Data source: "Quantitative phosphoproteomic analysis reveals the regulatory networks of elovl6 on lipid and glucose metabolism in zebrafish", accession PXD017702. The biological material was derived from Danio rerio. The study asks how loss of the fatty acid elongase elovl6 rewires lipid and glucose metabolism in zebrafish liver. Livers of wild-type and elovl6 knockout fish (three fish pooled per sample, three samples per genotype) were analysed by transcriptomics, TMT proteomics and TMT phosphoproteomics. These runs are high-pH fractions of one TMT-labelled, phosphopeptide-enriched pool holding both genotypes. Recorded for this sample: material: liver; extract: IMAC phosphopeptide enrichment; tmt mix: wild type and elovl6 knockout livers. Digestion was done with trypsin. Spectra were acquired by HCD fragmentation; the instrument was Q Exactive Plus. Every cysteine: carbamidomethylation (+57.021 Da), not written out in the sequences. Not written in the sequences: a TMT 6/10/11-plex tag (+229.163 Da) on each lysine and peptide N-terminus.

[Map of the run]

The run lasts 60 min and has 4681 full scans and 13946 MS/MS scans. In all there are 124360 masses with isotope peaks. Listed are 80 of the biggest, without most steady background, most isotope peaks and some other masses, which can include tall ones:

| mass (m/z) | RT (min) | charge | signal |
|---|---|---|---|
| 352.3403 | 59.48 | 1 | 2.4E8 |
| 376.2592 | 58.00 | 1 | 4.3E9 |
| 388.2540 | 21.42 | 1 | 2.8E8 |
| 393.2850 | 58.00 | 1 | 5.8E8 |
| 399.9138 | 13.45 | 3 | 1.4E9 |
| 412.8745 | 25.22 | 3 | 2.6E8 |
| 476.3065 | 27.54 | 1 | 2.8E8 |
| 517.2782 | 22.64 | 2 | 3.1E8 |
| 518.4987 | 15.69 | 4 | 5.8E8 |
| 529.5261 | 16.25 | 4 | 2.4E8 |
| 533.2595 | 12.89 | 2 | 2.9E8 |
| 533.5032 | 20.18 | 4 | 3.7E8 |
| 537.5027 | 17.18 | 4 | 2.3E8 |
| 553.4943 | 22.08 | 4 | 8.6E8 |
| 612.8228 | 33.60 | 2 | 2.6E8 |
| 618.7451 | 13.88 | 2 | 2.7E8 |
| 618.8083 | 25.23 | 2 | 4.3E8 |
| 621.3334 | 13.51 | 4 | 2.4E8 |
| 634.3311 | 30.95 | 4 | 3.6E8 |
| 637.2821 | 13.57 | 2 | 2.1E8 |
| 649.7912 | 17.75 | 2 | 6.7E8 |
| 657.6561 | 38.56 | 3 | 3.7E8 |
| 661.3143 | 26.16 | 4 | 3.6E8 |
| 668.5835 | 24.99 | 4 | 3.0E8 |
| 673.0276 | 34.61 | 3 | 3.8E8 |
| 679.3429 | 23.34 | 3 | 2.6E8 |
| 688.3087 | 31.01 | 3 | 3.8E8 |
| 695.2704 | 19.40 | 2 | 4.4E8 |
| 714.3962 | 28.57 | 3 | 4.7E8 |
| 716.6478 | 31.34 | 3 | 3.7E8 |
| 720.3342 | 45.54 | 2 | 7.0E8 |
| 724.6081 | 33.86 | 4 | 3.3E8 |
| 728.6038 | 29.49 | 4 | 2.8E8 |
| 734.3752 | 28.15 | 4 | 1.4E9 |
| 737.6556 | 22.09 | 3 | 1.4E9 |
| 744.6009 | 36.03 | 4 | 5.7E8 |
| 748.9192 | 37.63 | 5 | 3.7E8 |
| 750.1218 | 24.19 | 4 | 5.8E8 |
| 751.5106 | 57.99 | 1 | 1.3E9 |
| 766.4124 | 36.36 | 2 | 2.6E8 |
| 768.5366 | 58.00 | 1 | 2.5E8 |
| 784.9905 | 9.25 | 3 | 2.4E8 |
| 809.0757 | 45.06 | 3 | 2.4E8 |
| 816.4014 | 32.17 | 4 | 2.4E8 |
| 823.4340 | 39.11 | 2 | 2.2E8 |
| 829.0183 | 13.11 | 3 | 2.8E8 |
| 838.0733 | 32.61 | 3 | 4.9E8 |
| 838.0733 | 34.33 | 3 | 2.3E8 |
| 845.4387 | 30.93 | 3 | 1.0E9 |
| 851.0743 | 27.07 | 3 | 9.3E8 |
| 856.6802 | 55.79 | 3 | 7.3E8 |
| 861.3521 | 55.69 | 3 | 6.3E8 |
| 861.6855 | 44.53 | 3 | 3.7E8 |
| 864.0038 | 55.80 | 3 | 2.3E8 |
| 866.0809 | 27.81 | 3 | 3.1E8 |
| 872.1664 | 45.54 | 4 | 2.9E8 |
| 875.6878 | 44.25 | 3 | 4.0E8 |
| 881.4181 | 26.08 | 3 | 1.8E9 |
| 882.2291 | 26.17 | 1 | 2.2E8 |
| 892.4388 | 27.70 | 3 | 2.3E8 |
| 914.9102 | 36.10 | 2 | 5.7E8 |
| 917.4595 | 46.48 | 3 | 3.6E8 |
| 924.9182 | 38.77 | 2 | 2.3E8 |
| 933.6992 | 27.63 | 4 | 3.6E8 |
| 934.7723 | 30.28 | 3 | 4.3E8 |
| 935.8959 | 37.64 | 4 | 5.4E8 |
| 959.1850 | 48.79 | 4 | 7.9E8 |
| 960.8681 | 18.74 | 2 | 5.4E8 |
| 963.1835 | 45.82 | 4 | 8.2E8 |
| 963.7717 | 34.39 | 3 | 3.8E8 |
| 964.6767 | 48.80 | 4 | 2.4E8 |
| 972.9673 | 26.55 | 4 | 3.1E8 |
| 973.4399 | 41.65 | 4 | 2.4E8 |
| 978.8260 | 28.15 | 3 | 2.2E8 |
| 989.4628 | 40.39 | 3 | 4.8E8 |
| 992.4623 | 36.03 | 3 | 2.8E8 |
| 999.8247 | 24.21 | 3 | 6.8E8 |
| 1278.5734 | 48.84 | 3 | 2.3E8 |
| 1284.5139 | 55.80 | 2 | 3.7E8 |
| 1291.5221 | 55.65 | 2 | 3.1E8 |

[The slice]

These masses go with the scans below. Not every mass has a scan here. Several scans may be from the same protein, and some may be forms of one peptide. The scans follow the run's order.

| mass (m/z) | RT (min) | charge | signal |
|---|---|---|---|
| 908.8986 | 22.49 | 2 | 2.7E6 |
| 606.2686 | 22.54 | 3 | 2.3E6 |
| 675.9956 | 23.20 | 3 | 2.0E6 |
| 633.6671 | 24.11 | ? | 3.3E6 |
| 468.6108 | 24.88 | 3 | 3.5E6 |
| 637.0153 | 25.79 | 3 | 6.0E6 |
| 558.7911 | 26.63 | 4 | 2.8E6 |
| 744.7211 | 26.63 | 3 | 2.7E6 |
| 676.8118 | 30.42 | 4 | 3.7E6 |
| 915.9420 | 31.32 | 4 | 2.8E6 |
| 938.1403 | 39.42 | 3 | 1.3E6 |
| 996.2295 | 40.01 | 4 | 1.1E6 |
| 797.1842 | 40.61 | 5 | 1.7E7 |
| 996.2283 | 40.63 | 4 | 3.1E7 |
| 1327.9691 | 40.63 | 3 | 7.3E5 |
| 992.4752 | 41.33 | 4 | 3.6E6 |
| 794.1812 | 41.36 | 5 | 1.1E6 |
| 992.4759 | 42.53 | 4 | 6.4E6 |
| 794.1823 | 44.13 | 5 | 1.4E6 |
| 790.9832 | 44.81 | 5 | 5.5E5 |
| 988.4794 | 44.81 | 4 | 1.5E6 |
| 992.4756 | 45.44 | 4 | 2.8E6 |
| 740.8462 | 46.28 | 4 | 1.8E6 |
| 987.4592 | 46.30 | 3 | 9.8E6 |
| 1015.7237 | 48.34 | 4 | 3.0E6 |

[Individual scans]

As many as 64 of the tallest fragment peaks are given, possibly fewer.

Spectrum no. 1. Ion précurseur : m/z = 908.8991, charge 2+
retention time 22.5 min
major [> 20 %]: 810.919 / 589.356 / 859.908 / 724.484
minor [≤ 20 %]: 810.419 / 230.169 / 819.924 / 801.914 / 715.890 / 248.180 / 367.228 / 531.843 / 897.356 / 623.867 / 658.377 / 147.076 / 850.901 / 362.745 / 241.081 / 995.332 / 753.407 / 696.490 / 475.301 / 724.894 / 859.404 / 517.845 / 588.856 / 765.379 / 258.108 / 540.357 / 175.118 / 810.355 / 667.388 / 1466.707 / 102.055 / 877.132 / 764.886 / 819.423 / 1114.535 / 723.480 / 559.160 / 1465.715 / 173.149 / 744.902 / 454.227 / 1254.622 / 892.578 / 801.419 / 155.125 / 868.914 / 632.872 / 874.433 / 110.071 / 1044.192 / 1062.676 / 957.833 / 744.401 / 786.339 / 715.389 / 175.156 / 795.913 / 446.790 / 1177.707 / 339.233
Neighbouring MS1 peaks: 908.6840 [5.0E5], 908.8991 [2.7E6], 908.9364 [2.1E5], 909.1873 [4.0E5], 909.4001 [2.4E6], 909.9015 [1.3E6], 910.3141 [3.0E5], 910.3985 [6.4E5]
Fragment ions:
367.228: b1
724.484: b2
892.578: b4
1062.676: b6
531.843: b6++
1177.707: b7
589.356: b7++
995.332: y10-H3PO4
623.867: b8-H3PO4++
339.233: a1
696.490: a2
859.908: precursor-H3PO4++
454.227: int. PAGID
110.071: immonium H
230.169: intact tag
Candidate peptides:
#1 HKPAGIDS(ph)S(ph)DGD - 99%
From: ATP-dependent RNA helicase DDX55 (ddx55, Q8JHJ2)

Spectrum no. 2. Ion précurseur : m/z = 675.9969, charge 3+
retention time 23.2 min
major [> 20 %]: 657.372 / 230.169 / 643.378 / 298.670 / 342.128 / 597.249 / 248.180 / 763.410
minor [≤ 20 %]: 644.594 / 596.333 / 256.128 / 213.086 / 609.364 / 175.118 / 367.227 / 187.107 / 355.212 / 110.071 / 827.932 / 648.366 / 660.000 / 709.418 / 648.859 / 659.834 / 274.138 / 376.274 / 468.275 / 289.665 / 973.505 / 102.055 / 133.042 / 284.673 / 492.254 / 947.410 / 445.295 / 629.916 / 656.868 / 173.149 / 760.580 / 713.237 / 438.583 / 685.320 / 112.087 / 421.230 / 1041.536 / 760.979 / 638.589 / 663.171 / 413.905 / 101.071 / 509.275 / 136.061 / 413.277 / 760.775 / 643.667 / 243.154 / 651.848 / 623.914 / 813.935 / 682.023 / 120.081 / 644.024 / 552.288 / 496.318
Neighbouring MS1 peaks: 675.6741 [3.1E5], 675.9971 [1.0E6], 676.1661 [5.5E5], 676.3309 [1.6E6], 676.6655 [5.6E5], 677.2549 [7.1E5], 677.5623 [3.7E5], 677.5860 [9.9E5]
Fragment ions:
713.237: y6
367.227: b1
468.275: b2
596.333: b3
298.670: b3++
709.418: b4
355.212: b4++
657.372: b7++
763.410: b9++
827.932: b10++
187.107: y2-H3PO4
274.138: y3-H3PO4
289.665: b3-H2O++
648.366: b7-H2O++
648.859: b7-NH3++
342.128: int. PDE
101.071: immonium Q
102.055: immonium E
110.071: immonium H
133.042: immonium C(cam)
230.169: intact tag
Candidate peptides:
#1 HTQLCSKPDESS(ph)V - 80%
#2 HTQLCSKPDES(ph)SV - 20%
The peaks do not settle the modification site.
From: Semaphorin-4G isoform X1 (sema4ga, A0AC58H487)

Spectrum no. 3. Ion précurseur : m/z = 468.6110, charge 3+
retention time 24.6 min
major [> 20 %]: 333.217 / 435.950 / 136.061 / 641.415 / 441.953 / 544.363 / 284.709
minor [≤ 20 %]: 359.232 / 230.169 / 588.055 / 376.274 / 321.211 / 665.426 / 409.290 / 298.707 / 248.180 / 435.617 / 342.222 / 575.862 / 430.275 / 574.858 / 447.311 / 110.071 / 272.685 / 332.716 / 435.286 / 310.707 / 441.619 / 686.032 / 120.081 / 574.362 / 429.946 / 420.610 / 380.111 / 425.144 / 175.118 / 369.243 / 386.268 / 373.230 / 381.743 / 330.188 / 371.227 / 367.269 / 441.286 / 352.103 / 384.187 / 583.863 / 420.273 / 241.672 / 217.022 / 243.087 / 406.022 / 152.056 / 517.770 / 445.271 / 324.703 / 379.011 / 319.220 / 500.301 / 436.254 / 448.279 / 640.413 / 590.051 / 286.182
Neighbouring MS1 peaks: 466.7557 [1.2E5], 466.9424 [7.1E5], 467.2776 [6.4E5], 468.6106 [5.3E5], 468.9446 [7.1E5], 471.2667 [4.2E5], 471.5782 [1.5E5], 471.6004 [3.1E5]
Fragment ions:
376.274: y1
447.311: y2
544.363: y3
272.685: y3++
641.415: y4
321.211: y4++
386.268: b1
298.707: b3++
665.426: b4-H3PO4
333.217: b4-H3PO4++
381.743: b5-H3PO4++
435.950: precursor-H3PO4+++
230.169: intact tag
Candidate peptides:
#1 RPLS(ph)PPAK - 99%
From: Zinc finger CCCH domain-containing protein 18 (zc3h18, Q1LUE5)

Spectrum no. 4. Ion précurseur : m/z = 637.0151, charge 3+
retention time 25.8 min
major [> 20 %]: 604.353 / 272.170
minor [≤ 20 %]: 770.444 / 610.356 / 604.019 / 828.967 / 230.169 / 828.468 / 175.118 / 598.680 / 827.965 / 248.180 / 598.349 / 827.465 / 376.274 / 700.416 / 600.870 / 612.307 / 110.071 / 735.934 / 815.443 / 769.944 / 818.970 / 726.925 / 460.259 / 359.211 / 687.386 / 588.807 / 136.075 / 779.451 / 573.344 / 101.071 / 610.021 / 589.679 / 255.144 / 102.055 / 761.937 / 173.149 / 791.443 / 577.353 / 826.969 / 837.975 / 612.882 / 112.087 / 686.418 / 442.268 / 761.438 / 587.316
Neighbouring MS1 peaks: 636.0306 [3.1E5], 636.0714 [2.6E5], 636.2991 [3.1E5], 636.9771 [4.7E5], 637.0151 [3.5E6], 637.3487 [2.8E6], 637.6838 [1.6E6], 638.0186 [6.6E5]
Fragment ions:
175.118: y1
272.170: y2
359.211: b1
460.259: b2
573.344: b3
687.386: b4
815.443: b5
700.416: b8++
735.934: b9++
255.144: y2-NH3
442.268: y6-H3PO4++
726.925: b9-H2O++
770.444: b10-H3PO4++
818.970: b11-H3PO4++
604.353: precursor-H3PO4+++
101.071: immonium Q
102.055: immonium E
112.087: immonium R-NH3
230.169: intact tag
Candidate peptides:
#1 ETLNQINKAS(ph)PR - 99%
From: Translocon-associated protein subunit alpha (ssr1, Q8AWW3)

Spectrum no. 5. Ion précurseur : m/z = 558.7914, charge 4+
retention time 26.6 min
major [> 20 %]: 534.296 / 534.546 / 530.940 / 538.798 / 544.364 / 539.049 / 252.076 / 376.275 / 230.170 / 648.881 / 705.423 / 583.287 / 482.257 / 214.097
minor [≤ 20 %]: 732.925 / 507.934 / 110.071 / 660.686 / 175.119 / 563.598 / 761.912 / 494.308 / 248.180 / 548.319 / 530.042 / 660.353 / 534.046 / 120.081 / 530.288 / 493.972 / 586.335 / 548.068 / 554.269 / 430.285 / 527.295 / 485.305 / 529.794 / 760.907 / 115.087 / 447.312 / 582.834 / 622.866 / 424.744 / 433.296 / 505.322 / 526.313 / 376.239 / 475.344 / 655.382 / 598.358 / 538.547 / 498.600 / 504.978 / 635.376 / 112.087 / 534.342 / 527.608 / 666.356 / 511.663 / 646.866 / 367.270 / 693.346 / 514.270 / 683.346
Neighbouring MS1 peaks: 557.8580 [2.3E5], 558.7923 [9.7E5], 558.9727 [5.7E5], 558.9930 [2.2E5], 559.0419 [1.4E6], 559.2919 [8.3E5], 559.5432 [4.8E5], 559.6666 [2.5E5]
Fragment ions:
376.275: y1
447.312: y2
544.364: y3
534.296: y7++
430.285: b2
424.744: b5++
482.257: b6++
583.287: b8++
683.346: b10++
507.934: b11+++
563.598: b12+++
693.346: y4-H2O
485.305: y7-H3PO4++
586.335: y9-H3PO4++
112.087: immonium R-NH3
120.081: immonium F
230.170: intact tag
Candidate peptides:
#1 TVFRDDSDLSRS(ph)PAK - 95%
From: Calmodulin-regulated spectrin-associated protein 3 isoform X1 (camsap3, A0A8M9Q5K1)

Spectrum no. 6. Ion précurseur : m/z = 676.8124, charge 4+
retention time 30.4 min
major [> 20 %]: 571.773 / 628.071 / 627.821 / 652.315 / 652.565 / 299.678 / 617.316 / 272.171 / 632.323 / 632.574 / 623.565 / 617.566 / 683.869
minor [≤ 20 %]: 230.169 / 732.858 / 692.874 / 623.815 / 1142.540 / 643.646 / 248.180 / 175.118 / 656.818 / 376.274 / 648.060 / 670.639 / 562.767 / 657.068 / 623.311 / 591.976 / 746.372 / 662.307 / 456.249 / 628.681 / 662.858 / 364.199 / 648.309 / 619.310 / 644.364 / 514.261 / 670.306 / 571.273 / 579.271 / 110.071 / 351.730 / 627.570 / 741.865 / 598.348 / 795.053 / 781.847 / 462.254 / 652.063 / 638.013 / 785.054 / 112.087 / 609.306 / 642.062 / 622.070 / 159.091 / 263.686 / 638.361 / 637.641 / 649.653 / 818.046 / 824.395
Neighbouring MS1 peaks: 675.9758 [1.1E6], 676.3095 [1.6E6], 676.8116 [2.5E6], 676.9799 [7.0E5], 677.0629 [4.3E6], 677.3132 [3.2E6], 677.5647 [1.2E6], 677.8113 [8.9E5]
Fragment ions:
175.118: y1
272.171: y2
781.847: y9++
598.348: b3
299.678: b3++
364.199: b4++
514.261: b6++
1142.540: b7
571.773: b7++
732.858: y9-H3PO4++
562.767: b7-H2O++
652.315: precursor-H3PO4++++
112.087: immonium R-NH3
159.091: immonium W
230.169: intact tag
652.565: precursor-H3PO4++++ 13C
Candidate peptides:
#1 RPDEWNDPWCRS(ph)KS(ph)PR - 90%
From: Zinc finger CCCH domain-containing protein 18 (zc3h18, Q1LUE5)

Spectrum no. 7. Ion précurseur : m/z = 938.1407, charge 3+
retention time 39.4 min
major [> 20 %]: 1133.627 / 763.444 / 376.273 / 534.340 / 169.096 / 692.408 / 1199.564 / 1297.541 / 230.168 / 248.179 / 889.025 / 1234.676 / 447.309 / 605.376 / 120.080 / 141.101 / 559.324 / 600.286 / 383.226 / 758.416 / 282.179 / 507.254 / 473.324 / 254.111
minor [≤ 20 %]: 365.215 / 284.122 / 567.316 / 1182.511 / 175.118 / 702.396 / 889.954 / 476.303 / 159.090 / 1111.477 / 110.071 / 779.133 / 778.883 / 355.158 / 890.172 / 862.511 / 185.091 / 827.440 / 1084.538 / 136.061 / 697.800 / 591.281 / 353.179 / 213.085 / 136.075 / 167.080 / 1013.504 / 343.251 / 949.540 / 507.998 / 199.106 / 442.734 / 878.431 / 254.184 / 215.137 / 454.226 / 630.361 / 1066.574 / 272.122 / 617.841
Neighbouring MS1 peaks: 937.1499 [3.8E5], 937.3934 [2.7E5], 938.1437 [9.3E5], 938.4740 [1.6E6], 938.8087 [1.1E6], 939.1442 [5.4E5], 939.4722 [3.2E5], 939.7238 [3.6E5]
Fragment ions:
376.273: y1
447.309: y2
534.340: y3
605.376: y4
692.408: y5
763.444: y6
862.511: y7
949.540: y8
1133.627: y10
567.316: y10++
1234.676: y11
617.841: y11++
343.251: b1
559.324: b3
630.361: b4
758.416: b5
1111.477: b8
1182.511: b9
1297.541: b10
827.440: b6-H3PO4
1013.504: b8-H3PO4
1084.538: b9-H3PO4
1199.564: b10-H3PO4
141.101: int. PA-CO
167.080: int. PS-H2O
169.096: int. PA
185.091: int. PS
199.106: int. TP
213.085: int. DP
215.137: int. IT
254.111: int. PSS-H2O
272.122: int. PSS
282.179: int. PAI
284.122: int. ADP
355.158: int. ADPA
383.226: int. PAIT
230.168: intact tag
Candidate peptides:
#1 ITDAQS(ph)GEADPAITPSSVASASAK - 99%
From: UPF0488 protein C8orf33 homolog (zgc:112185, Q5BJC4)

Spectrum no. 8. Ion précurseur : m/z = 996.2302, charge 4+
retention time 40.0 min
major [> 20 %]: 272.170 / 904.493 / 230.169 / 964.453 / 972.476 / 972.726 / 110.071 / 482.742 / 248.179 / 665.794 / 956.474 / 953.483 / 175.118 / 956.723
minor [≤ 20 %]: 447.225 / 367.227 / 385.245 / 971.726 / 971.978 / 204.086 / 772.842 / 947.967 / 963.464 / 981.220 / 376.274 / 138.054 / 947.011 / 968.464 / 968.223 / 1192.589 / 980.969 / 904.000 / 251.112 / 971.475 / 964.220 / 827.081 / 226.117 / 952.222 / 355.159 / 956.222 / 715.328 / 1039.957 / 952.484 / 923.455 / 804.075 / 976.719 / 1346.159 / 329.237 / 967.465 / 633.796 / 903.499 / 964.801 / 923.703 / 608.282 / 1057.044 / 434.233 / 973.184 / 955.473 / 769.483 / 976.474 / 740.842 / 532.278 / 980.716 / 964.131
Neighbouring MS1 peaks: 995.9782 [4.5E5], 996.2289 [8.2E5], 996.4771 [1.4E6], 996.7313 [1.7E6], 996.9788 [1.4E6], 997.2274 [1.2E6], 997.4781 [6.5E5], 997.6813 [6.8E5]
Fragment ions:
175.118: y1
272.170: y2
434.233: y5++
329.237: b1
964.453: b7
608.282: b9++
665.794: b10++
715.328: b11++
772.842: b12++
769.483: y5-H3PO4
385.245: y5-H3PO4++
482.742: y6-NH3++
904.000: y14-H3PO4++
971.726: precursor-H3PO4++++
355.159: int. PQE
110.071: immonium H
230.169: intact tag
971.978: precursor-H3PO4++++ 13C
Candidate peptides:
#1 VEM(ox)GTSNHNDVDM(ox)SWIPQETLNQINKAS(ph)PR - 90%
From: Translocon-associated protein subunit alpha (ssr1, Q8AWW3)

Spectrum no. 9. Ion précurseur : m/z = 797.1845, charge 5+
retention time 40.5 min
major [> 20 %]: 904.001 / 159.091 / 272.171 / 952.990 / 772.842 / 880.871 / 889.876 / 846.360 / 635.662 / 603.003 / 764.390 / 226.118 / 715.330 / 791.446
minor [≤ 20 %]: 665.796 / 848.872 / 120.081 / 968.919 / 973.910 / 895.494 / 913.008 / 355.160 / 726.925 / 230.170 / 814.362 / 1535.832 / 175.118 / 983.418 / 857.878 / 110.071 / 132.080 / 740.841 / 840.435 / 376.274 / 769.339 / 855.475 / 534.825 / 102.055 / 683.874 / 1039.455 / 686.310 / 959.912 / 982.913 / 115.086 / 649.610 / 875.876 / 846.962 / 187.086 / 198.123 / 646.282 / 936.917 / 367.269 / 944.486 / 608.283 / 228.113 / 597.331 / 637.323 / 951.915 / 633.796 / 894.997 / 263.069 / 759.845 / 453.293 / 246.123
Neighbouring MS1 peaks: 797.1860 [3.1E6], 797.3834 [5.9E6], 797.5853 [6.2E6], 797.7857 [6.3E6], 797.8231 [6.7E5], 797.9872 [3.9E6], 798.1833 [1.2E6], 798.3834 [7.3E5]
Same neutral mass as scan 8, at another charge. The peaks in common include that scan's b9++, b10++, b11++, b12++, y1 and y2.
Fragment ions:
175.118: y1
272.171: y2
840.435: y12++
952.990: y14++
635.662: y14+++
764.390: y17+++
608.283: b9++
665.796: b10++
715.330: b11++
772.842: b12++
846.360: b13++
889.876: b14++
982.913: b15++
1039.455: b16++
726.925: y11-H3PO4++
791.446: y12-H3PO4++
855.475: y13-H3PO4++
904.001: y14-H3PO4++
880.871: b14-H2O++
973.910: b15-H2O++
198.123: int. PQ-CO
226.118: int. PQ
263.069: int. DM(ox)
355.160: int. PQE
102.055: immonium E
110.071: immonium H
159.091: immonium W
230.170: intact tag
983.418: b15++ 13C
Candidate peptides:
#1 VEM(ox)GTSNHNDVDM(ox)SWIPQETLNQINKAS(ph)PR - 85%
From: Translocon-associated protein subunit alpha (ssr1, Q8AWW3)

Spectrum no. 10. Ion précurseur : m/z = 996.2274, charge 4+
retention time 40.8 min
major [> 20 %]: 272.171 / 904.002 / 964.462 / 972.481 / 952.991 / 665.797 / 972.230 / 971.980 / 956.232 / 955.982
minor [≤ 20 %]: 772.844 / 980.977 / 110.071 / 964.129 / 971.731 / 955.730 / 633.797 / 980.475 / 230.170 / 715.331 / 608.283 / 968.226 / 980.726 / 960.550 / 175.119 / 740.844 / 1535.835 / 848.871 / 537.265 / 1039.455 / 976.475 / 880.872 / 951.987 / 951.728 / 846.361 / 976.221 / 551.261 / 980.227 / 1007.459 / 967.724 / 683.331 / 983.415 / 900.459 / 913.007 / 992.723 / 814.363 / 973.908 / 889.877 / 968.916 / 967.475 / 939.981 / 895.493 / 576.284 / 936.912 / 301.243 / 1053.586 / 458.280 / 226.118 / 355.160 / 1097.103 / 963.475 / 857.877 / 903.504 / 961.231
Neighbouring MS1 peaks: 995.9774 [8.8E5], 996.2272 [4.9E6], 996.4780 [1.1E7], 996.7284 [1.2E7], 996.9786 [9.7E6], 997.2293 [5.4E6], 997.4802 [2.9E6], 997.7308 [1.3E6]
Same neutral mass as scan 9, at another charge and at about the same time. Shared peaks include that scan's b11++, b12++, b13++, b14++, b16++, y1, y2 and y14++.
Fragment ions:
175.119: y1
272.171: y2
952.991: y14++
458.280: b2
964.462: b7
551.261: b8++
608.283: b9++
665.797: b10++
715.331: b11++
772.844: b12++
846.361: b13++
889.877: b14++
1039.455: b16++
904.002: y14-H3PO4++
960.550: y15-H3PO4++
1053.586: y16-H3PO4++
1097.103: y17-H3PO4++
900.459: b7-CH4SO
880.872: b14-H2O++
973.908: b15-H2O++
301.243: a1
971.731: precursor-H3PO4++++
980.227: precursor-CH4SO++++
226.118: int. PQ
355.160: int. PQE
683.331: int. PQETLN
110.071: immonium H
230.170: intact tag
971.980: precursor-H3PO4++++ 13C
972.230: precursor-H3PO4++++ 13C2
972.481: precursor-H3PO4++++ 13C3
980.475: precursor-CH4SO++++ 13C
980.726: precursor-CH4SO++++ 13C2
980.977: precursor-CH4SO++++ 13C3
Candidate peptides:
#1 VEM(ox)GTSNHNDVDM(ox)SWIPQETLNQINKAS(ph)PR - 85%
From: Translocon-associated protein subunit alpha (ssr1, Q8AWW3)

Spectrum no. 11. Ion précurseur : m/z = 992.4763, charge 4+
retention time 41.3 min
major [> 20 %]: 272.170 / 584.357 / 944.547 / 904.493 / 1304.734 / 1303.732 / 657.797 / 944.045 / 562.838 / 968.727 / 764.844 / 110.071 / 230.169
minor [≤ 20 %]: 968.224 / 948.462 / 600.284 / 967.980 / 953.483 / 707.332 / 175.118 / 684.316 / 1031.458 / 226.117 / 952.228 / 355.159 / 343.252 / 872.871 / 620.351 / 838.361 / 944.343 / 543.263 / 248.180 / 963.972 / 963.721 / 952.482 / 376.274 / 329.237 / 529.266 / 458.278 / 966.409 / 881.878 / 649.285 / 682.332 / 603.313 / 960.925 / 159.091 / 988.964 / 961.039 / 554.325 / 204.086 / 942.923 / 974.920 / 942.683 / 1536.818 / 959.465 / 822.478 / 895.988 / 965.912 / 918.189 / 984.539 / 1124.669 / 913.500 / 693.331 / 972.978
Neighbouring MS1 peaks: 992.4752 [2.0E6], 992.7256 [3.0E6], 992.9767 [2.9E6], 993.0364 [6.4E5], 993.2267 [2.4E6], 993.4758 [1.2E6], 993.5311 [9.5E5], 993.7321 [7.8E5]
Against scan 10, this peptide measures about 15.00 Da lighter. The peaks in common include that scan's b2, y1 and y2.
Fragment ions:
175.118: y1
272.170: y2
953.483: y14++
329.237: b1
458.278: b2
948.462: b7
543.263: b8++
600.284: b9++
657.797: b10++
707.332: b11++
764.844: b12++
838.361: b13++
881.878: b14++
974.920: b15++
1031.458: b16++
1124.669: y8-H3PO4
562.838: y8-H3PO4++
603.313: y8-NH3++
620.351: y9-H3PO4++
904.493: y14-H3PO4++
961.039: y15-H3PO4++
649.285: b10-NH3++
872.871: b14-H2O++
965.912: b15-H2O++
966.409: b15-NH3++
967.980: precursor-H3PO4++++
226.117: int. PQ
355.159: int. PQE
684.316: int. PQETLN(deam)
110.071: immonium H
159.091: immonium W
230.169: intact tag
968.224: precursor-H3PO4++++ 13C
Candidate peptides:
#1 VEMGTSNHNDVDM(ox)SWIPQETLN(deam)QINKAS(ph)PR - 90%
From: Translocon-associated protein subunit alpha (ssr1, Q8AWW3)

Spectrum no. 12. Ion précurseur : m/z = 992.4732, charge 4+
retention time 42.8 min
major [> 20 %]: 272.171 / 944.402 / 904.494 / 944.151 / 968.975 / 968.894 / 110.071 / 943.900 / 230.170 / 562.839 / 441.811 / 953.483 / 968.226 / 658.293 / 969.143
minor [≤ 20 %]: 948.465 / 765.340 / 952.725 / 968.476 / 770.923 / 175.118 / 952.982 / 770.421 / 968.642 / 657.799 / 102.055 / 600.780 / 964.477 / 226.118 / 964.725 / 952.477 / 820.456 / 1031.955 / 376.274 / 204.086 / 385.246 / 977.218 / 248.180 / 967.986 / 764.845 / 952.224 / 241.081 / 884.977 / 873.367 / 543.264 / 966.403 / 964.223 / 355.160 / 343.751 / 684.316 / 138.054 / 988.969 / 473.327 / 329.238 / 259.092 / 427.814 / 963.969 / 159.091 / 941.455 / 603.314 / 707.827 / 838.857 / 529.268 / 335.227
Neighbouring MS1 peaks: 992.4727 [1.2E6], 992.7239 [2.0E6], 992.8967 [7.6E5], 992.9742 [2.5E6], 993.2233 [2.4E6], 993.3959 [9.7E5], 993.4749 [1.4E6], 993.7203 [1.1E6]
The same precursor as scan 11. A modification may sit on another residue here, which would move the fragments between the two sites. Recurring here: scan 11's b1, b7, b8++, y1 and y2.
Fragment ions:
175.118: y1
272.171: y2
603.314: y13+++
329.238: b1
948.465: b7
543.264: b8++
600.780: b9++
658.293: b10++
707.827: b11++
765.340: b12++
838.857: b13++
1031.955: b16++
385.246: y5-H3PO4++
964.477: y6-NH3
562.839: y8-H3PO4++
873.367: b14-H2O++
966.403: b15-H2O++
967.986: precursor-H3PO4++++
355.160: int. PQE
102.055: immonium E
110.071: immonium H
159.091: immonium W
230.170: intact tag
Candidate peptides:
#1 VEMGTSNHN(deam)DVDM(ox)SWIPQETLNQINKAS(ph)PR - 55%
#2 VEMGTSNHNDVDM(ox)SWIPQETLN(deam)QINKAS(ph)PR - 20%
From: Translocon-associated protein subunit alpha (ssr1, Q8AWW3), if the peptide is right

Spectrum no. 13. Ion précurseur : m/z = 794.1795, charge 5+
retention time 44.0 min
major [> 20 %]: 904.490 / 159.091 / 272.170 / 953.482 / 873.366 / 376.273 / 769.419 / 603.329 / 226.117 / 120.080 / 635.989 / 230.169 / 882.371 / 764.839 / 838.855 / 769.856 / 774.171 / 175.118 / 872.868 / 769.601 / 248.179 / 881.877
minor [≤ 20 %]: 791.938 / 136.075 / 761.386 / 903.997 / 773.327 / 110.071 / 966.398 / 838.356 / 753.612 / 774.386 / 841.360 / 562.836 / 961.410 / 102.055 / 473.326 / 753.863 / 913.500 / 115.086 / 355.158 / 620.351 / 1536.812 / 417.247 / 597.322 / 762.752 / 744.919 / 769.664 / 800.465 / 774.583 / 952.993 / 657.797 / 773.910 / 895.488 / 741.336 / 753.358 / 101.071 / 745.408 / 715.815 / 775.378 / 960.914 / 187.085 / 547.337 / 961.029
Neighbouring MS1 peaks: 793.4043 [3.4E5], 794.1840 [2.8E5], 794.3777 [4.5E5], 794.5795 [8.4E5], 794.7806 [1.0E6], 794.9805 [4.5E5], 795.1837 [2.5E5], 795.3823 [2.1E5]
Same neutral mass as scan 11, in a different charge state, but 3 min later. The peaks in common include that scan's b10++, b12++, b13++, b14++, y1, y2 and y14++.
Fragment ions:
175.118: y1
272.170: y2
953.482: y14++
635.989: y14+++
657.797: b10++
764.839: b12++
838.356: b13++
881.877: b14++
562.836: y8-H3PO4++
620.351: y9-H3PO4++
791.938: y12-H3PO4++
904.490: y14-H3PO4++
961.029: y15-H3PO4++
872.868: b14-H2O++
873.366: b14-NH3++
966.398: b15-NH3++
774.583: precursor-H3PO4^5
226.117: int. PQ
355.158: int. PQE
101.071: immonium Q
102.055: immonium E
110.071: immonium H
159.091: immonium W
230.169: intact tag
838.855: b13++ 13C
882.371: b14++ 13C
Candidate peptides:
#1 VEMGTSNHNDVDM(ox)SWIPQETLN(deam)QINKAS(ph)PR - 55%
From: Translocon-associated protein subunit alpha (ssr1, Q8AWW3), if the peptide is right

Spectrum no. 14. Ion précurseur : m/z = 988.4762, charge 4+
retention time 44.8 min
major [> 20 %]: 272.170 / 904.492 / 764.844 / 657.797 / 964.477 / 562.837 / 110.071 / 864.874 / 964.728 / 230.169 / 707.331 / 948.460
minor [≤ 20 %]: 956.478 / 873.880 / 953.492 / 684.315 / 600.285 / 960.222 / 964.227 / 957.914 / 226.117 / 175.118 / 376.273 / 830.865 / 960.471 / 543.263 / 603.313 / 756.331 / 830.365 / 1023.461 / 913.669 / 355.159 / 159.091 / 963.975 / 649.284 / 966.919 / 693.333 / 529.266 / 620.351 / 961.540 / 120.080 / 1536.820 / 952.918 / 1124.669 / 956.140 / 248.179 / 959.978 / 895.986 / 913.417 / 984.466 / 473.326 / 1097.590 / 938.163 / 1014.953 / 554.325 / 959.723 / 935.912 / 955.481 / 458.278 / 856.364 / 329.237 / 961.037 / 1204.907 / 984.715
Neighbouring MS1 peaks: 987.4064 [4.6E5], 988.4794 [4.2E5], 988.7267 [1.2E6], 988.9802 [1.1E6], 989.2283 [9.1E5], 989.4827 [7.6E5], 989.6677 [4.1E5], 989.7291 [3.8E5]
Compared with scan 11, the neutral mass is about 16.00 Da lighter. Recurring here: that scan's b7, b8++, b9++, b10++, b11++, b12++, y1 and y2. Shifted by that mass, divided by the ion's charge: scan 11's b13++ to 830.365, b14++ to 873.880, b15++ to 966.919, b16++ to 1023.461.
Fragment ions:
175.118: y1
272.170: y2
329.237: b1
458.278: b2
948.460: b7
543.263: b8++
600.285: b9++
657.797: b10++
707.331: b11++
764.844: b12++
830.365: b13++
873.880: b14++
966.919: b15++
1023.461: b16++
964.477: y6-NH3
1124.669: y8-H3PO4
562.837: y8-H3PO4++
603.313: y8-NH3++
620.351: y9-H3PO4++
904.492: y14-H3PO4++
961.037: y15-H3PO4++
1097.590: y17-H3PO4++
649.284: b10-NH3++
756.331: b12-NH3++
864.874: b14-H2O++
957.914: b15-H2O++
1014.953: b16-NH3++
963.975: precursor-H3PO4++++
226.117: int. PQ
355.159: int. PQE
684.315: int. PQETLN(deam)
110.071: immonium H
159.091: immonium W
230.169: intact tag
830.865: b13++ 13C
961.540: y15-H3PO4++ 13C
964.227: precursor-H3PO4++++ 13C
Candidate peptides:
#1 VEMGTSNHNDVDMSWIPQETLN(deam)QINKAS(ph)PR - 90%
From: Translocon-associated protein subunit alpha (ssr1, Q8AWW3)

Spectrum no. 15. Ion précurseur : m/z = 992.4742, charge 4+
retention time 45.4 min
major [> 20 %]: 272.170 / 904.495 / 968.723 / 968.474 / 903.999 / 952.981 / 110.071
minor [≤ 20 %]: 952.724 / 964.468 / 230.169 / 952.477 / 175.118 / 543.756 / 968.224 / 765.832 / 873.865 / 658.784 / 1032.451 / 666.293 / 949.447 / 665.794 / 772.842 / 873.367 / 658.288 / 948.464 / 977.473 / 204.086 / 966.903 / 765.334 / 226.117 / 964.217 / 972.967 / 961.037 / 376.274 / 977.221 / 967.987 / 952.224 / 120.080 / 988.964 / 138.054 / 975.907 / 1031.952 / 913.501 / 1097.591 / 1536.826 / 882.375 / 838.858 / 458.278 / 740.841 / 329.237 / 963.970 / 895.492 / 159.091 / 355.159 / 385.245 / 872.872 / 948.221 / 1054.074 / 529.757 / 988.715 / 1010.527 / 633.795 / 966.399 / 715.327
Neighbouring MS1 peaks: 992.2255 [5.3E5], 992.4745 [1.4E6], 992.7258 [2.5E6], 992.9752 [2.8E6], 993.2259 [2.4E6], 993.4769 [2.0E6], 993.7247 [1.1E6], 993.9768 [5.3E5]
Fragment ions:
175.118: y1
272.170: y2
952.981: y14++
329.237: b1
458.278: b2
665.794: b10++
715.327: b11++
772.842: b12++
385.245: y5-H3PO4++
903.999: y14-H3PO4++
872.872: b14-H2O++
873.367: b14-NH3++
966.399: b15-NH3++
355.159: int. PQE
110.071: immonium H
159.091: immonium W
230.169: intact tag
666.293: b10++ 13C
873.865: b14-NH3++ 13C
904.495: y14-H3PO4++ 13C
966.903: b15-NH3++ 13C
Candidate peptides:
#1 VEM(ox)GTSNHNDVDMSWIPQETLNQINKAS(ph)PR with an M+1 precursor - 85%
From: Translocon-associated protein subunit alpha (ssr1, Q8AWW3)

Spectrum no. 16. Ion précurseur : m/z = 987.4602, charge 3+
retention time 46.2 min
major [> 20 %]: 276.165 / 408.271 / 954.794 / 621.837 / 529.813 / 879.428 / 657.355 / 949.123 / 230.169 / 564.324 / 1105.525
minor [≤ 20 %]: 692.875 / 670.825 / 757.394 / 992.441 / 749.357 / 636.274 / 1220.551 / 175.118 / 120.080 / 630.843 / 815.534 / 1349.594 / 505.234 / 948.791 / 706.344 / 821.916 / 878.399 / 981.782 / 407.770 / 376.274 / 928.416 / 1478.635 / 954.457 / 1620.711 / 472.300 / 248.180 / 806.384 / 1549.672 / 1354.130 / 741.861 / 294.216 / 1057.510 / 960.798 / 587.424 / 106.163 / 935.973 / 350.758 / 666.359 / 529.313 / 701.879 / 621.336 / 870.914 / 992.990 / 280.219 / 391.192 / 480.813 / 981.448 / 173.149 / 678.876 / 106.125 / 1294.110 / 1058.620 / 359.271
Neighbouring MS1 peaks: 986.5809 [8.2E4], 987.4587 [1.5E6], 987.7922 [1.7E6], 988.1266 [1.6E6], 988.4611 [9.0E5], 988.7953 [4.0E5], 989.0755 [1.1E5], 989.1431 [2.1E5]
Fragment ions:
175.118: y1
276.165: y2
391.192: y3
505.234: y4
636.274: y5
749.357: y6
878.399: y7
992.441: y8
1105.525: y9
1220.551: y10
1349.594: y11
1478.635: y12
1549.672: y13
1620.711: y14
587.424: b1
294.216: b1++
350.758: b2++
815.534: b3
408.271: b3++
472.300: b4++
1058.620: b5
529.813: b5++
670.825: b7++
706.344: b8++
741.861: b9++
806.384: b10++
928.416: b12++
564.324: b6-H3PO4++
621.837: b7-H3PO4++
657.355: b8-H3PO4++
692.875: b9-H3PO4++
757.394: b10-H3PO4++
821.916: b11-H3PO4++
879.428: b12-H3PO4++
935.973: b13-H3PO4++
992.990: b14-H3PO4++
1057.510: b15-H3PO4++
1294.110: b19-H3PO4++
954.794: precursor-H3PO4+++
981.448: precursor-H2O+++
981.782: precursor-NH3+++
230.169: intact tag
Candidate peptides:
#1 KLDQDS(ph)DAAEEDLNELMNDTR - 99%
From: ATP-dependent RNA helicase DDX55 (ddx55, Q8JHJ2)

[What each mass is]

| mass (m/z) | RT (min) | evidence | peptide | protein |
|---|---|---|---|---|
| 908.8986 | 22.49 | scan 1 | HKPAGIDS(ph)S(ph)DGD | ddx55 |
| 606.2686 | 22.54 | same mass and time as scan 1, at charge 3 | HKPAGIDS(ph)S(ph)DGD | ddx55 |
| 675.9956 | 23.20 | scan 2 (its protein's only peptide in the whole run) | HTQLCSKPDESS(ph)V (site uncertain) | sema4ga (rests on one peptide) |
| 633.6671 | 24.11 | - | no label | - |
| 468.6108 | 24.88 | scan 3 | RPLS(ph)PPAK | zc3h18 |
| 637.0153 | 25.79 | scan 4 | ETLNQINKAS(ph)PR | ssr1 |
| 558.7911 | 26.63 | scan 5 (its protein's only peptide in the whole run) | TVFRDDSDLSRS(ph)PAK | camsap3 (rests on one peptide) |
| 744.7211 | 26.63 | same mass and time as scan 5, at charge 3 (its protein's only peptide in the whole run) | TVFRDDSDLSRS(ph)PAK | camsap3 (rests on one peptide) |
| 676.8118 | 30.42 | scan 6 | RPDEWNDPWCRS(ph)KS(ph)PR | zc3h18 |
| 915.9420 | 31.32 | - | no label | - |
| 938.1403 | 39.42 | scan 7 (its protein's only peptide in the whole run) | ITDAQS(ph)GEADPAITPSSVASASAK | zgc:112185 (rests on one peptide) |
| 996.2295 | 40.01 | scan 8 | VEM(ox)GTSNHNDVDM(ox)SWIPQETLNQINKAS(ph)PR | ssr1 |
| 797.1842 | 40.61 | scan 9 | VEM(ox)GTSNHNDVDM(ox)SWIPQETLNQINKAS(ph)PR | ssr1 |
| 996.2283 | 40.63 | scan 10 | VEM(ox)GTSNHNDVDM(ox)SWIPQETLNQINKAS(ph)PR | ssr1 |
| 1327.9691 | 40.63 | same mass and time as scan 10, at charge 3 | VEM(ox)GTSNHNDVDM(ox)SWIPQETLNQINKAS(ph)PR | ssr1 |
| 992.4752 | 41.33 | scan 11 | VEMGTSNHNDVDM(ox)SWIPQETLN(deam)QINKAS(ph)PR | ssr1 |
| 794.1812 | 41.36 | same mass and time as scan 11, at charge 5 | VEMGTSNHNDVDM(ox)SWIPQETLN(deam)QINKAS(ph)PR | ssr1 |
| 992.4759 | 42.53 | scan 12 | VEMGTSNHN(deam)DVDM(ox)SWIPQETLNQINKAS(ph)PR (uncertain) | ssr1, if the peptide is right |
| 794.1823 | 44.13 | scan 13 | VEMGTSNHNDVDM(ox)SWIPQETLN(deam)QINKAS(ph)PR (uncertain) | ssr1, if the peptide is right |
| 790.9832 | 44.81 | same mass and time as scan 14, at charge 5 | VEMGTSNHNDVDMSWIPQETLN(deam)QINKAS(ph)PR | ssr1 |
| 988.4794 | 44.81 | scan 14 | VEMGTSNHNDVDMSWIPQETLN(deam)QINKAS(ph)PR | ssr1 |
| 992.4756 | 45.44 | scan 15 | VEM(ox)GTSNHNDVDMSWIPQETLNQINKAS(ph)PR with an M+1 precursor | ssr1 |
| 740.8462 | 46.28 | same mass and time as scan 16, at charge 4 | KLDQDS(ph)DAAEEDLNELMNDTR | ddx55 |
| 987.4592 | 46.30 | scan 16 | KLDQDS(ph)DAAEEDLNELMNDTR | ddx55 |
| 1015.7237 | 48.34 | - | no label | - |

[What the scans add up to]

- Scans 1 and 16: 2 peptides of ATP-dependent RNA helicase DDX55 (ddx55, Q8JHJ2). These scans cover residues 537-557 and 582-593 of its 593 residues.
- Scans 3 and 6: 2 peptides of Zinc finger CCCH domain-containing protein 18 (zc3h18, Q1LUE5). These scans cover residues 643-658 and 1078-1085 of its 1148 residues.
- Scans 4, 8, 9, 10, 11, 14 and 15: 2 peptides of Translocon-associated protein subunit alpha (ssr1, Q8AWW3). These scans cover residues 245-274 of its 290 residues. Scans 12 and 13 may belong here too.